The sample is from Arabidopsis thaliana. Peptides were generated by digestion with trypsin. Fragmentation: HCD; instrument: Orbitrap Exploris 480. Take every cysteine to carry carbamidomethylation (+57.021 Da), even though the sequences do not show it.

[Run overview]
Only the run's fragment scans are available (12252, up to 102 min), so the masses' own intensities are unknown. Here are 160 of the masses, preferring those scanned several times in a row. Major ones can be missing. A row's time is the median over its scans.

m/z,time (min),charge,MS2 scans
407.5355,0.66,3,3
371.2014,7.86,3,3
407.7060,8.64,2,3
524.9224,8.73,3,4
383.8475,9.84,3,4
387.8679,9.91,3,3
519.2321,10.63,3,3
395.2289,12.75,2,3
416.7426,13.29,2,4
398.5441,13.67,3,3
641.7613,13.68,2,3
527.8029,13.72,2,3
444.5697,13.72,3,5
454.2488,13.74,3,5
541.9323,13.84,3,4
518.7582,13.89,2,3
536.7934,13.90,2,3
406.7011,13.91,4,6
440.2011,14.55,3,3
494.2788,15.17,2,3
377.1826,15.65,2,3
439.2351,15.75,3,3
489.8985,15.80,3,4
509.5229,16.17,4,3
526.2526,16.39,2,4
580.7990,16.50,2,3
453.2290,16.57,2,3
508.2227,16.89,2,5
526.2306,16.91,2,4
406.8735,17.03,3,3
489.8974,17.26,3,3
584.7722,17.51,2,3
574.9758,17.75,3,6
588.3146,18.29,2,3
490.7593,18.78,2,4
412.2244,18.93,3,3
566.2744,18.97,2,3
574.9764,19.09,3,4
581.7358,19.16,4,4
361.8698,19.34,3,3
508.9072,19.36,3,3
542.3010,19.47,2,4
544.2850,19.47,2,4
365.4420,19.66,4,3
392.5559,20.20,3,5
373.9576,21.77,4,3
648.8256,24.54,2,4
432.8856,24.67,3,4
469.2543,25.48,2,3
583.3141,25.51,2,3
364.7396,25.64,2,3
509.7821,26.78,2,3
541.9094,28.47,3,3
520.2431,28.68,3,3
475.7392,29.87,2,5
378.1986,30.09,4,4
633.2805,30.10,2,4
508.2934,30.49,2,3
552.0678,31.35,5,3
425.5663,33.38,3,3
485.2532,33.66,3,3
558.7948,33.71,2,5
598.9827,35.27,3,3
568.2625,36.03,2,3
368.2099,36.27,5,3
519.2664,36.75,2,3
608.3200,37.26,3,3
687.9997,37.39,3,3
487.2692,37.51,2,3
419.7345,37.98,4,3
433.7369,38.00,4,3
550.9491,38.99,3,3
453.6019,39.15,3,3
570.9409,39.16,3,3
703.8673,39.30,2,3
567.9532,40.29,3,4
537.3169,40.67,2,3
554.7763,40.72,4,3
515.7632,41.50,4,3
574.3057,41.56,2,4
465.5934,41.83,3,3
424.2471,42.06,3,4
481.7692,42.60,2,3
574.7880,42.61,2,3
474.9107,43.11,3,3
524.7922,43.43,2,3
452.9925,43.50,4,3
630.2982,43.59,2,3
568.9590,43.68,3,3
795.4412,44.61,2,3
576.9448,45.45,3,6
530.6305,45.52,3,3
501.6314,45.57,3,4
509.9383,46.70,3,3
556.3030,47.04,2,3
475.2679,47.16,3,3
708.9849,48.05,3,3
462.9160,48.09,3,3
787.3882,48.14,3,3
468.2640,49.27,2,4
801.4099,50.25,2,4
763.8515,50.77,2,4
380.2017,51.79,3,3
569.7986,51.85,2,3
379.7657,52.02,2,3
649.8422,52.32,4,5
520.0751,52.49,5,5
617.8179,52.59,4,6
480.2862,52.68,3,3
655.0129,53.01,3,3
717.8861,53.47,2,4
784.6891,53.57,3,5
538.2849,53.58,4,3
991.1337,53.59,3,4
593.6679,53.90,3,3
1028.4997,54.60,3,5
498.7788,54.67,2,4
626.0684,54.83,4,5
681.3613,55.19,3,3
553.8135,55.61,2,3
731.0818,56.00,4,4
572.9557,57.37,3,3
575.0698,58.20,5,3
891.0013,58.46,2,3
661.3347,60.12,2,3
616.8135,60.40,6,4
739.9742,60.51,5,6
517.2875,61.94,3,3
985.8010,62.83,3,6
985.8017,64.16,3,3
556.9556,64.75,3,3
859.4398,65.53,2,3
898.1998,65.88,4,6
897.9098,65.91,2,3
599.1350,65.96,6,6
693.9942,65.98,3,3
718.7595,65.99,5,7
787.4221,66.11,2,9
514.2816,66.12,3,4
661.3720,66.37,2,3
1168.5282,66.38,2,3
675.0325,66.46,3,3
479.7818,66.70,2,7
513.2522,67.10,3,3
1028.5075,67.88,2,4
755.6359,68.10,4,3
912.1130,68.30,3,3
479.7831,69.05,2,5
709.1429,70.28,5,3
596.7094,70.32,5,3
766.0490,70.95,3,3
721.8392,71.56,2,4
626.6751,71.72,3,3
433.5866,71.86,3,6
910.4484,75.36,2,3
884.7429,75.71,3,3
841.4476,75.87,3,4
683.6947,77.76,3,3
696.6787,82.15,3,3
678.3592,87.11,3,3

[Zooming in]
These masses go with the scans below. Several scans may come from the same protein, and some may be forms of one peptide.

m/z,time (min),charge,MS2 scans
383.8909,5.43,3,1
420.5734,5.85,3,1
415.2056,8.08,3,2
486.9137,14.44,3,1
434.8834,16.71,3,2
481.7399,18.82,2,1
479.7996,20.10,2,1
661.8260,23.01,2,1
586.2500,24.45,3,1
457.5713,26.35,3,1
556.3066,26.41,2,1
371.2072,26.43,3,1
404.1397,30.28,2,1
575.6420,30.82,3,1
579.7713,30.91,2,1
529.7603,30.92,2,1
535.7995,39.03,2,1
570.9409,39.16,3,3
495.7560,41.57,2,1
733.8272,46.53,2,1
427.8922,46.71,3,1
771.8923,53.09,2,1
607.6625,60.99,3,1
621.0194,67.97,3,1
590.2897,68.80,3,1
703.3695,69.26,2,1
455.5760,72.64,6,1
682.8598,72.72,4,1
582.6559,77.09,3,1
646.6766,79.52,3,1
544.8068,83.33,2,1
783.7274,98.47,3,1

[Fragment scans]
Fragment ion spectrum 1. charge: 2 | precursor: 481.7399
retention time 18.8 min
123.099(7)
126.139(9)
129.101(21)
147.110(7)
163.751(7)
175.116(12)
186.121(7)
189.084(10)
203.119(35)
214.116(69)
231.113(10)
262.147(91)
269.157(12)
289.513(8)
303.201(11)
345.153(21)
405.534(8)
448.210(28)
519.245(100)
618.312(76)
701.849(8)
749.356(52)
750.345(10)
Peak annotations:
175.116 y1 +R
262.147 y2 +S
448.210 y4 +AD
519.245 y5 +A
618.312 y6 +V
749.356 y7 +M
214.116 b3 +GGV
345.153 b4 +M
186.121 a3
203.119 VM-CO internal
231.113 VM internal
Likeliest peptide: GGVMVAADSR 0.99

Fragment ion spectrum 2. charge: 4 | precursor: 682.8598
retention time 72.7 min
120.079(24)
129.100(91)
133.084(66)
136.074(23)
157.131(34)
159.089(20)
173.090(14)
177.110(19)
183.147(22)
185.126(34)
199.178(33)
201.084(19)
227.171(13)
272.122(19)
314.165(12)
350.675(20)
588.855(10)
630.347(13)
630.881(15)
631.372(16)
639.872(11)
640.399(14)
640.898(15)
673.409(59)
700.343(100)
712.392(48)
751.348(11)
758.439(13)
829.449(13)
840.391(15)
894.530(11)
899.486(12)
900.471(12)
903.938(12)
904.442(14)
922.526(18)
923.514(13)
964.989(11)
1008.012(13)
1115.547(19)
Peak annotations:
700.343 y6
350.675 y6++
899.486 y8 +AK
903.938 y15++
227.171 b2 +IL
712.392 b6
922.526 b8 +PI
199.178 a2
894.530 a8
120.079 Imm-F
159.089 Imm-W
904.442 y15++ isotope
Likeliest peptide: ILVDRDPIKTSFEEWAKPGHFSR 0.60

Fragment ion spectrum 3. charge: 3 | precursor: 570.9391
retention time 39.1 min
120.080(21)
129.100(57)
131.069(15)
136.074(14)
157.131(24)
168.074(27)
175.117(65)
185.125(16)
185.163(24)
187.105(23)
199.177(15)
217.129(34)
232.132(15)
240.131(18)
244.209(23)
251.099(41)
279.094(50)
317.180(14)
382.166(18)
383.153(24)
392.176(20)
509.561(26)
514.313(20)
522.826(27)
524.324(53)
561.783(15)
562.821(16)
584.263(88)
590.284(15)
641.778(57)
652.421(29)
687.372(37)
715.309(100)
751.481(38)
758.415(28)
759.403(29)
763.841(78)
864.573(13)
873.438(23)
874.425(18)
Peak annotations:
175.117 y1 +R
590.284 y5
584.263 y9++
641.778 y10++ +D
715.309 y11++ +F
763.841 y12++ +P
509.561 y12+++
185.125 b2 +IA
157.131 a2
120.080 Imm-F
136.074 Imm-Y
Likeliest peptide: IAPFDERYEQEASR 0.90

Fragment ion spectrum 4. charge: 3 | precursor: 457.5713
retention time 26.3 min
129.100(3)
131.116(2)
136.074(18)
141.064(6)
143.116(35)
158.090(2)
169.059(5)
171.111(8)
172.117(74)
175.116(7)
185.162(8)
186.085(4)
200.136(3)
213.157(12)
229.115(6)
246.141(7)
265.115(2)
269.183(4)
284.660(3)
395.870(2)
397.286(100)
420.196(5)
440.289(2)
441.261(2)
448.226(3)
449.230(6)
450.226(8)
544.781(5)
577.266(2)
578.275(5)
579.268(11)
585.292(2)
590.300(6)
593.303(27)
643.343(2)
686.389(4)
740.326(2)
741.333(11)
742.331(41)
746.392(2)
Peak annotations:
175.116 y1 +R
420.196 y3 +NM
590.300 y5 +GL
746.392 y7 +GV
544.781 y10++ +GRE
593.303 y11++ +P
395.870 y11+++
186.085 b2 +AN
169.059 b2-NH3
158.090 a2
Likeliest peptide: ANPGREGVGLNMR 0.90

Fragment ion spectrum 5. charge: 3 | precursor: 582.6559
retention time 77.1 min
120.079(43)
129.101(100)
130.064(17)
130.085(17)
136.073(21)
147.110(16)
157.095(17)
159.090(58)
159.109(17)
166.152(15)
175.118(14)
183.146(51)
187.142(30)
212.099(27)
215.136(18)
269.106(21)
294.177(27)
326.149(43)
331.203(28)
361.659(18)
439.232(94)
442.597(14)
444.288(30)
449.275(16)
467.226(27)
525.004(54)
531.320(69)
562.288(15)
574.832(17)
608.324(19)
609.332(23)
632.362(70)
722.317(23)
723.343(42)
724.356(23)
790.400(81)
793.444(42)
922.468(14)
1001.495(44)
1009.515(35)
Peak annotations:
175.118 y1 +R
331.203 y3 +VG
444.288 y4 +L
531.320 y5 +S
632.362 y6 +T
562.288 b4
790.400 b6 +LD
1001.495 b8 +PN
608.324 b10++ +LT
136.073 Imm-Y
Likeliest peptide: YRIELDPNLTSLVGR 0.99

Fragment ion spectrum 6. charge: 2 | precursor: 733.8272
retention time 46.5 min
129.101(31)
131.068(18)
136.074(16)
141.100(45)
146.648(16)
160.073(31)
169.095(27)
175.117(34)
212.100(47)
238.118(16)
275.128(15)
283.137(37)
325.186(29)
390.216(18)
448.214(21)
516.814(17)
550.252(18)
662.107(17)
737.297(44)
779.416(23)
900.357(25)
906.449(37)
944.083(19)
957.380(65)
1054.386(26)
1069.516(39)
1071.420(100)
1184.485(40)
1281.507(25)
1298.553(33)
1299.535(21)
Peak annotations:
175.117 y1 +R
737.297 y5
900.357 y6 +Y
957.380 y7 +G
1071.420 y8 +N
1298.553 y10 +NL
169.095 b2 +AP
283.137 b3 +N
1054.386 y8-NH3
1281.507 y10-NH3
550.252 b6-NH3
141.100 a2
212.100 PN internal
325.186 PNL internal
448.214 LNGY internal
136.074 Imm-Y
Likeliest peptide: APNLNGYCESWR 0.99

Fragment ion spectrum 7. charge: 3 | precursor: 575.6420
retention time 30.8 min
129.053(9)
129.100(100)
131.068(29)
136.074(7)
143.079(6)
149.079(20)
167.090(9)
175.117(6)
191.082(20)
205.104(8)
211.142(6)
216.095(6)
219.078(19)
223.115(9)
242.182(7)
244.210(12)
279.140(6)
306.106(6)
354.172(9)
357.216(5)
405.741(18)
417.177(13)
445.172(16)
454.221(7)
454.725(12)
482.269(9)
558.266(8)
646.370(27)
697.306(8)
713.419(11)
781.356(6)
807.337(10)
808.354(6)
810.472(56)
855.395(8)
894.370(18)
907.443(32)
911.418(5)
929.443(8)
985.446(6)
Peak annotations:
175.117 y1 +R
713.419 y6
357.216 y6++
810.472 y7 +P
405.741 y7++
646.370 y13++
219.078 b2 +M[Oxidation]A
306.106 b3 +S
191.082 a2
354.172 QPAG internal
482.269 PAGGAK internal
Likeliest peptide: M[Oxidation]ASQPAGGAKPPTVQIR 0.90

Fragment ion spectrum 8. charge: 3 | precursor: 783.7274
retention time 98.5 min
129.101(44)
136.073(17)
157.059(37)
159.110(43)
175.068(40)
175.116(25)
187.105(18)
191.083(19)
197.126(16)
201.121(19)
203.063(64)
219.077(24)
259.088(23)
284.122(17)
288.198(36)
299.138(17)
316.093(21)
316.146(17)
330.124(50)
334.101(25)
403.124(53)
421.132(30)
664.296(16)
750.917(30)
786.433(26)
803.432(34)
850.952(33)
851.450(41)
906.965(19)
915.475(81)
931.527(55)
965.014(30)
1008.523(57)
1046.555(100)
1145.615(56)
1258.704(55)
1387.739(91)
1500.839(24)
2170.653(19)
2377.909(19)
Peak annotations:
175.116 y1 +R
288.198 y2 +I
803.432 y6
931.527 y7 +K
1046.555 y8 +D
1145.615 y9 +V
1258.704 y10 +L
1387.739 y11 +E
1500.839 y12 +I
750.917 y12++
786.433 y13++ +A
850.952 y14++ +E
915.475 y15++ +E
965.014 y16++ +V
1008.523 y17++ +S
203.063 b2 +SD
334.101 b3 +M
421.132 b4 +S
906.965 y15-NH3++
316.093 b3-H2O
403.124 b4-H2O
175.068 a2
159.110 SV-CO internal
187.105 SV internal
191.083 MS-CO internal
219.077 MS internal
259.088 EE internal
316.146 SVE internal
330.124 EEA internal
851.450 y14++ isotope
Likeliest peptide: SDMSVEEAIELVDKCILEIR 0.99

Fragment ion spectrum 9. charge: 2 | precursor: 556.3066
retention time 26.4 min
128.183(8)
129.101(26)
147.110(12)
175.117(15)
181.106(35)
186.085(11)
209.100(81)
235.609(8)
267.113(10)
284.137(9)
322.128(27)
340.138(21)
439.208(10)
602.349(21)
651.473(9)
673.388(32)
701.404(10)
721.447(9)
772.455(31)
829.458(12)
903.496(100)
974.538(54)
Peak annotations:
175.117 y1 +R
602.349 y6
673.388 y7 +A
772.455 y8 +V
903.496 y9 +M
974.538 y10 +A
209.100 b2 +HA
340.138 b3 +M
439.208 b4 +V
322.128 b3-H2O
181.106 a2
Likeliest peptide: HAMVASGALVR 0.99

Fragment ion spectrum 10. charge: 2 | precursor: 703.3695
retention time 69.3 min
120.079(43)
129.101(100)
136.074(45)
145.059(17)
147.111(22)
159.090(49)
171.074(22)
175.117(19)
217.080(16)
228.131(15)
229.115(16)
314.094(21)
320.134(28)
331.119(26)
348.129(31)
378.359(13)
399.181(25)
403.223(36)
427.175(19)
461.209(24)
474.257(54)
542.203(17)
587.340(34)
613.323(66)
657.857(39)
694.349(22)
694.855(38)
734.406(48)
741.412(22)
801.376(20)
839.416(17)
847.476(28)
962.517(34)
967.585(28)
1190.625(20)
Peak annotations:
147.111 y1 +K
403.223 y4 +GAQ
474.257 y5 +A
587.340 y6 +I
734.406 y7 +F
962.517 y9 +DL
1190.625 y11 +DL
331.119 b3 +QSD
129.101 y1-H2O
314.094 b3-NH3
427.175 b4-NH3
542.203 b5-NH3
694.349 p-H2O++
120.079 Imm-F
Likeliest peptide: QSDLDLFIAGAQK 0.99

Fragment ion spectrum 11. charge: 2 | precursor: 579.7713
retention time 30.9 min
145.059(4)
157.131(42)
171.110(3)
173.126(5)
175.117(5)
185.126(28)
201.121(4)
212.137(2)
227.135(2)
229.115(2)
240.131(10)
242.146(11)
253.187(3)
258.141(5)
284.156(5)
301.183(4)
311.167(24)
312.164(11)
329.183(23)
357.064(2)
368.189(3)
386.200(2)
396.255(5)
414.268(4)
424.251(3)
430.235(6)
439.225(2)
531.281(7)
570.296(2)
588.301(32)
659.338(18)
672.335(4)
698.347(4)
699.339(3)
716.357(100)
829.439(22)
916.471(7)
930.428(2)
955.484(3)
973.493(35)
Peak annotations:
930.428 y8
229.115 b2 +VE
201.121 a2
Likeliest peptide: VEMSVYDSTK 0.45

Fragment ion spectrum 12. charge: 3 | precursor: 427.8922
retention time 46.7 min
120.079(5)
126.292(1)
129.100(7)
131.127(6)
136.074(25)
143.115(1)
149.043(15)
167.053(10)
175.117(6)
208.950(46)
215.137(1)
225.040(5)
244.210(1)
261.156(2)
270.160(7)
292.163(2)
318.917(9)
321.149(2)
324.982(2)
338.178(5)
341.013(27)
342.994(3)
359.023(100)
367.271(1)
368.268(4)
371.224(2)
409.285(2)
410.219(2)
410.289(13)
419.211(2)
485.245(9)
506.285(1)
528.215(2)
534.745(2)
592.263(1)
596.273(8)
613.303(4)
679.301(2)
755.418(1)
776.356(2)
Peak annotations:
175.117 y1 +R
338.178 y2 +Y
485.245 y3 +F
613.303 y4 +Q
776.356 y5 +Y
292.163 b2 +YK
321.149 y2-NH3
596.273 y4-NH3
120.079 Imm-F
136.074 Imm-Y
Likeliest peptide: YKITYQFYR 0.99

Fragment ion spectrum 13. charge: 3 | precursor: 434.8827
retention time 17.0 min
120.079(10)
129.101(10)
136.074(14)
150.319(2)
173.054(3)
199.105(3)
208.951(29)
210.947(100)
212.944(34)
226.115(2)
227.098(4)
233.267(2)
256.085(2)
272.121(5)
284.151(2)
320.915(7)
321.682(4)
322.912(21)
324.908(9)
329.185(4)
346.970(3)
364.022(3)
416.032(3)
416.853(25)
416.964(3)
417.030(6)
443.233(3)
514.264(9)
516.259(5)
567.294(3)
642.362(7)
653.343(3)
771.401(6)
Peak annotations:
329.185 y3 +PGR
443.233 y4 +N
514.264 y5 +A
642.362 y6 +K
321.682 y6++
771.401 y7 +E
516.259 y9++ +YP
173.054 b2 +DG
272.121 b3 +V
136.074 Imm-Y
Likeliest peptide: DGVYPEKANPGR 0.90

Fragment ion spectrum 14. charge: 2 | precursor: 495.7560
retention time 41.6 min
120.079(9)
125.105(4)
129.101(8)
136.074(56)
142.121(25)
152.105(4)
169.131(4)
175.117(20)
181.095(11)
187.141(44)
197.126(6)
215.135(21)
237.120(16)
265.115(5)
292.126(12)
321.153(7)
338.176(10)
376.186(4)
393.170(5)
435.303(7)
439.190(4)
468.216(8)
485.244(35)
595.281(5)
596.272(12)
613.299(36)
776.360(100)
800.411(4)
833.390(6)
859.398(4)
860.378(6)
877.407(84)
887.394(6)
Compared with scan 12, this peptide measures about 291.16 Da lighter. The peaks in common include scan 12's y1, y2, y3, y4 and y5.
Peak annotations:
175.117 y1 +R
338.176 y2 +Y
485.244 y3 +F
613.299 y4 +Q
776.360 y5 +Y
877.407 y6 +T
215.135 b2 +IT
321.153 y2-NH3
468.216 y3-NH3
596.272 y4-NH3
859.398 y6-H2O
860.378 y6-NH3
197.126 b2-H2O
187.141 a2
237.120 TY-CO internal
265.115 TY internal
292.126 YQ internal
393.170 TYQ internal
439.190 YQF internal
120.079 Imm-F
136.074 Imm-Y
Likeliest peptide: ITYQFYR 0.99

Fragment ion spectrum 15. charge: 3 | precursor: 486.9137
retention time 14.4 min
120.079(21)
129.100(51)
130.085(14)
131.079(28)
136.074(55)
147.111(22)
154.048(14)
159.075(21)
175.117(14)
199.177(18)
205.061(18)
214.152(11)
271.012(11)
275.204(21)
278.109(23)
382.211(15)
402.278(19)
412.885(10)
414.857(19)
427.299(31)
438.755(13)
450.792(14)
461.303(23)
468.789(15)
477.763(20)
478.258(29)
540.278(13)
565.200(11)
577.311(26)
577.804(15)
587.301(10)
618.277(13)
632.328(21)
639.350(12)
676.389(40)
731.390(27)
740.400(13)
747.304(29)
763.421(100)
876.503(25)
Peak annotations:
147.111 y1 +K
275.204 y2 +K
461.303 y4 +SV
676.389 y6 +SQ
763.421 y7 +S
382.211 y7++
876.503 y8 +I
438.755 y8++
577.311 y11++ +GGY
159.075 b2 +AS
129.100 y1-H2O
130.085 y1-NH3
540.278 y10-NH3++
565.200 b6-H2O
131.079 a2
205.061 M[Oxidation]G internal
278.109 GGY internal
136.074 Imm-Y
Likeliest peptide: ASM[Oxidation]GGYISSQSVKK 0.99

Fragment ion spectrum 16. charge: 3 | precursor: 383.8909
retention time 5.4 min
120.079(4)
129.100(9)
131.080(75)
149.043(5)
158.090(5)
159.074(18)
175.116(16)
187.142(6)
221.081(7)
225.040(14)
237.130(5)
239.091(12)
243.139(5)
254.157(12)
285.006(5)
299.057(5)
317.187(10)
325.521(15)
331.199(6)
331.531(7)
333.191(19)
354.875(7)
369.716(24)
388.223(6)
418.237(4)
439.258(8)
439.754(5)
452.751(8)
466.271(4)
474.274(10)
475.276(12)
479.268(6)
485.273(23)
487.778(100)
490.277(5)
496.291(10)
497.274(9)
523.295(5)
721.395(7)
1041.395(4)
Peak annotations:
175.116 y1 +R
317.187 y3 +AA
388.223 y4 +A
485.273 y5 +P
243.139 y5++
369.716 y7++ +PR
496.291 y9++ +PR
331.199 y9+++
354.875 y10+++ +A
159.074 b2 +SA
333.191 b6++
452.751 b9++ +PAA
158.090 y1-NH3
721.395 y7-NH3
487.778 y9-NH3++
523.295 y10-NH3++
479.268 b10-H2O++
131.080 a2
254.157 PR internal
331.531 y9+++ isotope
Likeliest peptide: SAPRPRPAAAR 0.99

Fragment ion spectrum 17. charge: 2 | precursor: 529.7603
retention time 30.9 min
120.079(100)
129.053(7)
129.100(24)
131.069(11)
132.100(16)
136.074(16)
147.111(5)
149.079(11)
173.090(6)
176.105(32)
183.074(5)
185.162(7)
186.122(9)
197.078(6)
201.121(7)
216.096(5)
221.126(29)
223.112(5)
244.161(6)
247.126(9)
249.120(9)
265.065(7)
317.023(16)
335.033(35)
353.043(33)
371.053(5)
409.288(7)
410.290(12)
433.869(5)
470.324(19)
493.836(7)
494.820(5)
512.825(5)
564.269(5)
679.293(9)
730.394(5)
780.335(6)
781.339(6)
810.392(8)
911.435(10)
Peak annotations:
132.100 y1 +L
247.126 y2 +D
810.392 y7
911.435 y8 +T
249.120 b2 +FT
221.126 a2
120.079 Imm-F
136.074 Imm-Y
Likeliest peptide: FTGKQSYDL 0.99

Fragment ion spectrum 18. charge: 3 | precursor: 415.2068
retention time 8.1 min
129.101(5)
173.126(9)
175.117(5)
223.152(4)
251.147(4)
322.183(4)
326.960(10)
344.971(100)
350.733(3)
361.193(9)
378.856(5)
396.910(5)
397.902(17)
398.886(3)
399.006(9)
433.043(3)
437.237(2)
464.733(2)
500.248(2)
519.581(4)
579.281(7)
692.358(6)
Peak annotations: -
Likeliest peptide: unknown

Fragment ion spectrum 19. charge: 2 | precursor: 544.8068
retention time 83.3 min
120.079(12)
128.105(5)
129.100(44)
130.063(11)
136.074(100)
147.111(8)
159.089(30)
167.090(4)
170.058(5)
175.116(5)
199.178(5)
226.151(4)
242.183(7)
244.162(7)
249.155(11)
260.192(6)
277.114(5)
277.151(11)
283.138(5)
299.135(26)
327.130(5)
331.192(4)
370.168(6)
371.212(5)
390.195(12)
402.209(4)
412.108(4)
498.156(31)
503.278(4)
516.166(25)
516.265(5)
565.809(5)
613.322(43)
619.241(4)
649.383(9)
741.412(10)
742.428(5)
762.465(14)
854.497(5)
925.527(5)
Peak annotations:
147.111 y1 +K
260.192 y2 +L
649.383 y5 +FEL
762.465 y6 +I
925.527 y7 +Y
327.130 b2 +YY
129.100 y1-H2O
242.183 y2-H2O
299.135 a2
390.195 IFE internal
503.278 IFEL internal
120.079 Imm-F
136.074 Imm-Y
Likeliest peptide: YYIFELLK 0.90

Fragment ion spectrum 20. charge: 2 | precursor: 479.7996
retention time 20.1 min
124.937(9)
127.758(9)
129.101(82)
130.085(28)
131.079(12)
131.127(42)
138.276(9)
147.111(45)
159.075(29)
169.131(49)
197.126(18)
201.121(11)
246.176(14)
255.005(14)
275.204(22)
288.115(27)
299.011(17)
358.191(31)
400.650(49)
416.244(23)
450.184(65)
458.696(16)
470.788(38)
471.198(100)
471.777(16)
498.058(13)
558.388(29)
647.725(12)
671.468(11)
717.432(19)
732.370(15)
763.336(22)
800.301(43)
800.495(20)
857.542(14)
Peak annotations:
147.111 y1 +K
275.204 y2 +K
558.388 y5 +VAL
671.468 y6 +I
857.542 y8 +GE
159.075 b2 +TG
288.115 b3 +E
129.101 y1-H2O
130.085 y1-NH3
131.079 a2
470.788 p-H2O++
Likeliest peptide: TGEIVALKK 0.99

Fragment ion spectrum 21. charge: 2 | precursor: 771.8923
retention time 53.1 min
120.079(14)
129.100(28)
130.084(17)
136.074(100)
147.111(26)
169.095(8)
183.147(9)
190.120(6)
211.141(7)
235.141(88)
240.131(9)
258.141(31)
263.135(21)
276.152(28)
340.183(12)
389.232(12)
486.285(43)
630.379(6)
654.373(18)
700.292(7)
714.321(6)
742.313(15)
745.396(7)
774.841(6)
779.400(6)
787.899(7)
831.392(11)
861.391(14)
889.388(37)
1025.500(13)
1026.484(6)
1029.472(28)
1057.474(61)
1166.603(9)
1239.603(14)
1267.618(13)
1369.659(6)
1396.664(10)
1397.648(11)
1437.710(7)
Peak annotations:
147.111 y1 +K
276.152 y2 +E
389.232 y3 +L
1025.500 b8
1267.618 b10 +EL
1396.664 b11 +E
129.100 y1-H2O
130.084 y1-NH3
258.141 y2-H2O
1397.648 y11-NH3
120.079 Imm-F
136.074 Imm-Y
Likeliest peptide: KFSIWAYEELEK 0.90

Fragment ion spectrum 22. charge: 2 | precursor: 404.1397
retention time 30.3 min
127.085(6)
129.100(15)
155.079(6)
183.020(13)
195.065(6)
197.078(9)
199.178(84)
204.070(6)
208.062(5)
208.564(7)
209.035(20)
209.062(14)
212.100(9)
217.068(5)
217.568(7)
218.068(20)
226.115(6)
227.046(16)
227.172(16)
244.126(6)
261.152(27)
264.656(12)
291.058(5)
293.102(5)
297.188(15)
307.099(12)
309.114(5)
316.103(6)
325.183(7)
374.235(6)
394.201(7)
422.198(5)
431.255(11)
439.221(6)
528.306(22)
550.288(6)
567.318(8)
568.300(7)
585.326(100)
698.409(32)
Peak annotations: -
Likeliest peptide: no confident match

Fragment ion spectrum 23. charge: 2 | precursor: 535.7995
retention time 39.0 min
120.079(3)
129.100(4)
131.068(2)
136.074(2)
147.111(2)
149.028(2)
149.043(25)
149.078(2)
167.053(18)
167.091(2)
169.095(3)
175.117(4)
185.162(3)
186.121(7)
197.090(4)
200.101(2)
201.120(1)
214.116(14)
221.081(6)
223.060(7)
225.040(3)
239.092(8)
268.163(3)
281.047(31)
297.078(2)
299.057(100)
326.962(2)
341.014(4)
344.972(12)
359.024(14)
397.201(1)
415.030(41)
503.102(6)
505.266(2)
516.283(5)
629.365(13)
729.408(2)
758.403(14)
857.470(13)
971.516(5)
Peak annotations:
175.117 y1 +R
516.283 y4 +NNI
629.365 y5 +L
758.403 y6 +E
857.470 y7 +V
971.516 y8 +N
214.116 b2 +VN
197.090 b2-NH3
186.121 a2
Likeliest peptide: VNVELNNIR 0.99

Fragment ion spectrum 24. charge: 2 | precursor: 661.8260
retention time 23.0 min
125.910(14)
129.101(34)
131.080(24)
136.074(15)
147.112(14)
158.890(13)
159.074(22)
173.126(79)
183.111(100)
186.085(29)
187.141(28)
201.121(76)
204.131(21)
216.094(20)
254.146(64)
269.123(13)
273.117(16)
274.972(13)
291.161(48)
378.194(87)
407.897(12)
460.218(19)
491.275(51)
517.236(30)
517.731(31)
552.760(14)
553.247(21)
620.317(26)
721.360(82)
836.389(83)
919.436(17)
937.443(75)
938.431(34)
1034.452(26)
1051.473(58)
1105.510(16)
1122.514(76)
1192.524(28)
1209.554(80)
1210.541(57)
Peak annotations:
147.112 y1 +K
204.131 y2 +G
291.161 y3 +S
378.194 y4 +S
491.275 y5 +I
620.317 y6 +E
721.360 y7 +T
836.389 y8 +D
937.443 y9 +T
1051.473 y10 +N
1122.514 y11 +A
1209.554 y12 +S
201.121 b2 +IS
129.101 y1-H2O
919.436 y9-H2O
460.218 y9-H2O++
1034.452 y10-NH3
517.236 y10-H2O++
517.731 y10-NH3++
552.760 y11-H2O++
553.247 y11-NH3++
1192.524 y12-NH3
183.111 b2-H2O
254.146 b3-H2O
173.126 a2
131.080 SA-CO internal
159.074 SA internal
186.085 AN internal
216.094 NT internal
273.117 SAN internal
Likeliest peptide: ISANTDTEISSGK 0.99

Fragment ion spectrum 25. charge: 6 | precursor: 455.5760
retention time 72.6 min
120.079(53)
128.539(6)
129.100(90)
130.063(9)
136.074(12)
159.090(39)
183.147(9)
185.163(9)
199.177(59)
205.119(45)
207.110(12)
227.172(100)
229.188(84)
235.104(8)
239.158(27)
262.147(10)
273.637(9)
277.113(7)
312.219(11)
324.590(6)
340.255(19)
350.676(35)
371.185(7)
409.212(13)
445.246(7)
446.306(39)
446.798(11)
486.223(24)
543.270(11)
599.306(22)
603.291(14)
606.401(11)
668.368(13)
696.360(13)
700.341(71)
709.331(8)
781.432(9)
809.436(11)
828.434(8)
Peak annotations:
262.147 y2 +SR
409.212 y3 +F
273.637 y4++ +H
603.291 y5 +G
700.341 y6 +P
350.676 y6++
828.434 y7 +K
227.172 b2 +IL
809.436 b7
199.177 a2
207.110 SF-CO internal
235.104 SF internal
277.113 FE internal
486.223 VDRD internal
120.079 Imm-F
159.090 Imm-W
Likeliest peptide: ILVDRDPIKTSFEEWAKPGHFSR 0.90

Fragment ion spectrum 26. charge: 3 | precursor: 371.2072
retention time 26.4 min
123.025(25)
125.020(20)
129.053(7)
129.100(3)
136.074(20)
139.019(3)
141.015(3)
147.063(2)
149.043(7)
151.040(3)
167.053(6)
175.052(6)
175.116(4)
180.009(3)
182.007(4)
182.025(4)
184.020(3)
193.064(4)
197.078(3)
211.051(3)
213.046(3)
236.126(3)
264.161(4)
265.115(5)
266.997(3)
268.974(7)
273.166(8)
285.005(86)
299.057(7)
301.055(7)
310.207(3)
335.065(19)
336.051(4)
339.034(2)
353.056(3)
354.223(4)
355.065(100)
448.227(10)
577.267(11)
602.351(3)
Peak annotations:
175.116 y1 +R
602.351 y6
Likeliest peptide: HAMVASGALVR 0.60

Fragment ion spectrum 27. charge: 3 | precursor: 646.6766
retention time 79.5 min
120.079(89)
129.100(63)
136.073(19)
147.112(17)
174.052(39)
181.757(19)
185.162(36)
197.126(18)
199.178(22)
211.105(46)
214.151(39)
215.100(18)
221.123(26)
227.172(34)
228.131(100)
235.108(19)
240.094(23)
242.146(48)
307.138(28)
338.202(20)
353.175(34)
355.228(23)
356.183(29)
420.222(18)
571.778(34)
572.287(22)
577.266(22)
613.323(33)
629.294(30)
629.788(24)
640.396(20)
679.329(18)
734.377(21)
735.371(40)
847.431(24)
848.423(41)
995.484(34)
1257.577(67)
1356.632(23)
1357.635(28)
Peak annotations:
147.112 y1 +K
307.138 y2 +C
420.222 y3 +L
734.377 y6 +GKE
848.423 y7 +N
995.484 y8 +F
571.778 y9++ +F
1257.577 y10 +D
629.294 y10++
1356.632 y11 +V
735.371 y12++ +L
228.131 b2 +VQ
356.183 b3 +Q
129.100 y1-H2O
847.431 y14-NH3++
211.105 b2-NH3
199.178 LL-CO internal
214.151 QL-CO internal
215.100 VD internal
227.172 LL internal
242.146 QL internal
355.228 QLL internal
120.079 Imm-F
1357.635 y11 isotope
Likeliest peptide: VQQLLVDFFNGKELCK 0.99

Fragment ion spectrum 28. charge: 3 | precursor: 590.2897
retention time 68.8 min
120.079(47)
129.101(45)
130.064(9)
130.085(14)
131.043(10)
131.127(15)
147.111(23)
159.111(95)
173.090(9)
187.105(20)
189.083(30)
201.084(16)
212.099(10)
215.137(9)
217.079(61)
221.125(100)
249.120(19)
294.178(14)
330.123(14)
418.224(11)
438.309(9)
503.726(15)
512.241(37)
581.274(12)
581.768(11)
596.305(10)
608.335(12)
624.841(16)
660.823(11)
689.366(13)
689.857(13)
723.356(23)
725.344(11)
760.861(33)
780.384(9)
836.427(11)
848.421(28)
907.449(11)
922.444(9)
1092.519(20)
Peak annotations:
147.111 y1 +K
418.224 y4 +AAE
907.449 y8
596.305 y11++ +VNA
660.823 y12++ +E
725.344 y13++ +E
760.861 y14++ +A
249.120 b2 +TF
129.101 y1-H2O
130.085 y1-NH3
221.125 a2
330.123 AEE internal
120.079 Imm-F
Likeliest peptide: TFAEEVNAAFRDAAEK 0.99

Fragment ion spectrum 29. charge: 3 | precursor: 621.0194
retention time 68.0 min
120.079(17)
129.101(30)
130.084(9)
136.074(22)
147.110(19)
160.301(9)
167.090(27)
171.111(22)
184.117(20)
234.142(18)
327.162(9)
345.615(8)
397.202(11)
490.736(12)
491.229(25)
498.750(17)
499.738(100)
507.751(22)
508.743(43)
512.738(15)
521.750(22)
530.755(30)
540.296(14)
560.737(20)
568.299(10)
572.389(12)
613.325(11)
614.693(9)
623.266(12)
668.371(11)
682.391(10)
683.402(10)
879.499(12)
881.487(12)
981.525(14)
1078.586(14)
Peak annotations: -
Likeliest peptide: unidentified

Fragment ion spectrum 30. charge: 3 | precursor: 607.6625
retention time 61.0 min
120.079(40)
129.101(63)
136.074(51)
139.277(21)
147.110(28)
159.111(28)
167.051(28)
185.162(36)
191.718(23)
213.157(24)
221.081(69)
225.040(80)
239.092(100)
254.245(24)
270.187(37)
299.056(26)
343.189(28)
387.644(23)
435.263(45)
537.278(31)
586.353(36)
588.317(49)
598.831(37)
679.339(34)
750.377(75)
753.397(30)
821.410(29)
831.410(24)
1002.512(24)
Peak annotations:
537.278 y4
679.339 y6 +AA
750.377 y7 +A
821.410 y8 +A
588.317 b5
343.189 b6++ +P
598.831 b12-NH3++
120.079 Imm-F
Likeliest peptide: FRNGIPLTTAAAANFTR 0.90

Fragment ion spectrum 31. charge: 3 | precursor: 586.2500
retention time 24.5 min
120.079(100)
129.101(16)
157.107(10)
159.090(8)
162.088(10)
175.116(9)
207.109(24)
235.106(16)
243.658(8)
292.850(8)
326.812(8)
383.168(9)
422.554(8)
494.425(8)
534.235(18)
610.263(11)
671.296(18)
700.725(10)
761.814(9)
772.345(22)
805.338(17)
Peak annotations:
175.116 y1 +R
534.235 y4 +CAQ
671.296 y5 +H
772.345 y6 +T
610.263 y10++
761.814 y13++ +SSE
805.338 y14++ +S
235.106 b2 +FS
157.107 y1-H2O
207.109 a2
120.079 Imm-F
Likeliest peptide: FSSSESSCLTHCAQR 0.99

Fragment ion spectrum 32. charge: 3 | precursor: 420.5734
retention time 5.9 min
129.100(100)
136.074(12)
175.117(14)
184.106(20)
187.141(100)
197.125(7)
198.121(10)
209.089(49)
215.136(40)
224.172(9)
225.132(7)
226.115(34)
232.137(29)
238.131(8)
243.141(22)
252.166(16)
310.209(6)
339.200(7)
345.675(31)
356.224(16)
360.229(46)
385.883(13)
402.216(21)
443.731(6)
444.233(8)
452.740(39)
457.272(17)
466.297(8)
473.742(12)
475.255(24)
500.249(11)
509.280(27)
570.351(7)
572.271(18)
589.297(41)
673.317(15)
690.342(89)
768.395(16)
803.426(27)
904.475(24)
Peak annotations:
175.117 y1 +R
232.137 y2 +G
360.229 y3 +K
475.255 y4 +D
238.131 y4++
589.297 y5 +N
690.342 y6 +T
345.675 y6++
803.426 y7 +I
402.216 y7++
904.475 y8 +T
452.740 y8++
509.280 y9++ +I
243.141 b2 +NK
356.224 b3 +I
457.272 b4 +T
570.351 b5 +I
572.271 y5-NH3
673.317 y6-NH3
443.731 y8-H2O++
225.132 b2-H2O
226.115 b2-NH3
339.200 b3-NH3
187.141 IT-CO internal
197.125 IT-H2O internal
215.136 IT internal
Likeliest peptide: NKITITNDKGR 0.99

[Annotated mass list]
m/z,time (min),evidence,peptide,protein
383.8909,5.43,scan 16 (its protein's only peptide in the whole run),SAPRPRPAAAR,AT12CYS-1 (rests on one peptide)
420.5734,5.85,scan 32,NKITITNDKGR,HSP70-3 (or a close relative)
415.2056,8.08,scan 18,unknown,-
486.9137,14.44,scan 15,ASM[Oxidation]GGYISSQSVKK,PBE1 (or a close relative)
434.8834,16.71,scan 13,DGVYPEKANPGR,psaD1 (or a close relative)
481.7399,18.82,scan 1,GGVMVAADSR,PBE1
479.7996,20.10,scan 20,TGEIVALKK,CDKC-1 (or a close relative)
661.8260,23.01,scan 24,ISANTDTEISSGK,MD-2-related lipid recognition domain-containing protein / ML domain-containing protein (F4J7G5)
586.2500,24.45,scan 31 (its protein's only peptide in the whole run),FSSSESSCLTHCAQR,TIM8 (rests on one peptide)
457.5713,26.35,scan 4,ANPGREGVGLNMR,psaD1 (or a close relative)
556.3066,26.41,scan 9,HAMVASGALVR,GAMMACA3
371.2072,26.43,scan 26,HAMVASGALVR (uncertain),"GAMMACA3, if the peptide is right"
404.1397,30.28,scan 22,unknown,-
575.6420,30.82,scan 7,M[Oxidation]ASQPAGGAKPPTVQIR,RABD2B
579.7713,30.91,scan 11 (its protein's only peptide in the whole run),VEMSVYDSTK (only a guess),"At4g11175, if the peptide is right (rests on one peptide)"
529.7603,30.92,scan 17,FTGKQSYDL,psaD1 (or a close relative)
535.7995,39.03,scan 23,VNVELNNIR,Cellulose synthase (A0A7G2FHE6)
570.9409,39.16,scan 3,IAPFDERYEQEASR,rpoB
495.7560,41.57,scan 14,ITYQFYR,psaD1 (or a close relative)
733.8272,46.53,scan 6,APNLNGYCESWR,Cellulose synthase (A0A7G2FHE6)
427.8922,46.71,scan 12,YKITYQFYR,psaD1 (or a close relative)
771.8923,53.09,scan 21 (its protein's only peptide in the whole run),KFSIWAYEELEK,Receptor-like serine/threonine-protein kinase (A0A654EFW8) (rests on one peptide)
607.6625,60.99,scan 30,FRNGIPLTTAAAANFTR,PBD1
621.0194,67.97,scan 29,unknown,-
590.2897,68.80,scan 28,TFAEEVNAAFRDAAEK,GAPA2
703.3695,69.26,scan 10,QSDLDLFIAGAQK,RH7
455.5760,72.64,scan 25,ILVDRDPIKTSFEEWAKPGHFSR,psaA
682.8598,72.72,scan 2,ILVDRDPIKTSFEEWAKPGHFSR (uncertain),"psaA, if the peptide is right"
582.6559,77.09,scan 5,YRIELDPNLTSLVGR,CKA4
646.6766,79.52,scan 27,VQQLLVDFFNGKELCK,HSP70-3
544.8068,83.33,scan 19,YYIFELLK,CKA4
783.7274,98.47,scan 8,SDMSVEEAIELVDKCILEIR,PBD1 (or a close relative)

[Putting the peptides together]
- Scans 1 and 15: 2 peptides of Proteasome subunit beta type-5-A (PBE1, O23717). These scans cover residues 67-90 of its 274 residues. 1 of the peptides could also come from a close relative.
- Scans 4, 12, 13, 14 and 17: 5 peptides of Photosystem I reaction center subunit II-1, chloroplastic (psaD1, Q9S7H1). These scans cover residues 146-154, 168-187 and 200-208 of its 208 residues. Each could also come from a close relative.
- Scans 5 and 19: 2 peptides of Casein kinase II subunit alpha-4, chloroplastic (CKA4, O64816). These scans cover residues 228-235 and 354-368 of its 432 residues.
- Scans 6 and 23: 2 peptides of Cellulose synthase (AT9943_LOCUS21233, A0A7G2FHE6). These scans cover residues 49-69 of its 1409 residues.
- Scans 8 and 30: 2 peptides of Proteasome subunit beta type-2-A (PBD1, O23714). These scans cover residues 69-85 and 148-167 of its 204 residues. 1 of the peptides could also come from a close relative.
- Scans 27 and 32: 2 peptides of Heat shock 70 kDa protein 3 (HSP70-3, O65719). These scans cover residues 352-367 and 505-515 of its 649 residues. 1 of the peptides could also come from a close relative.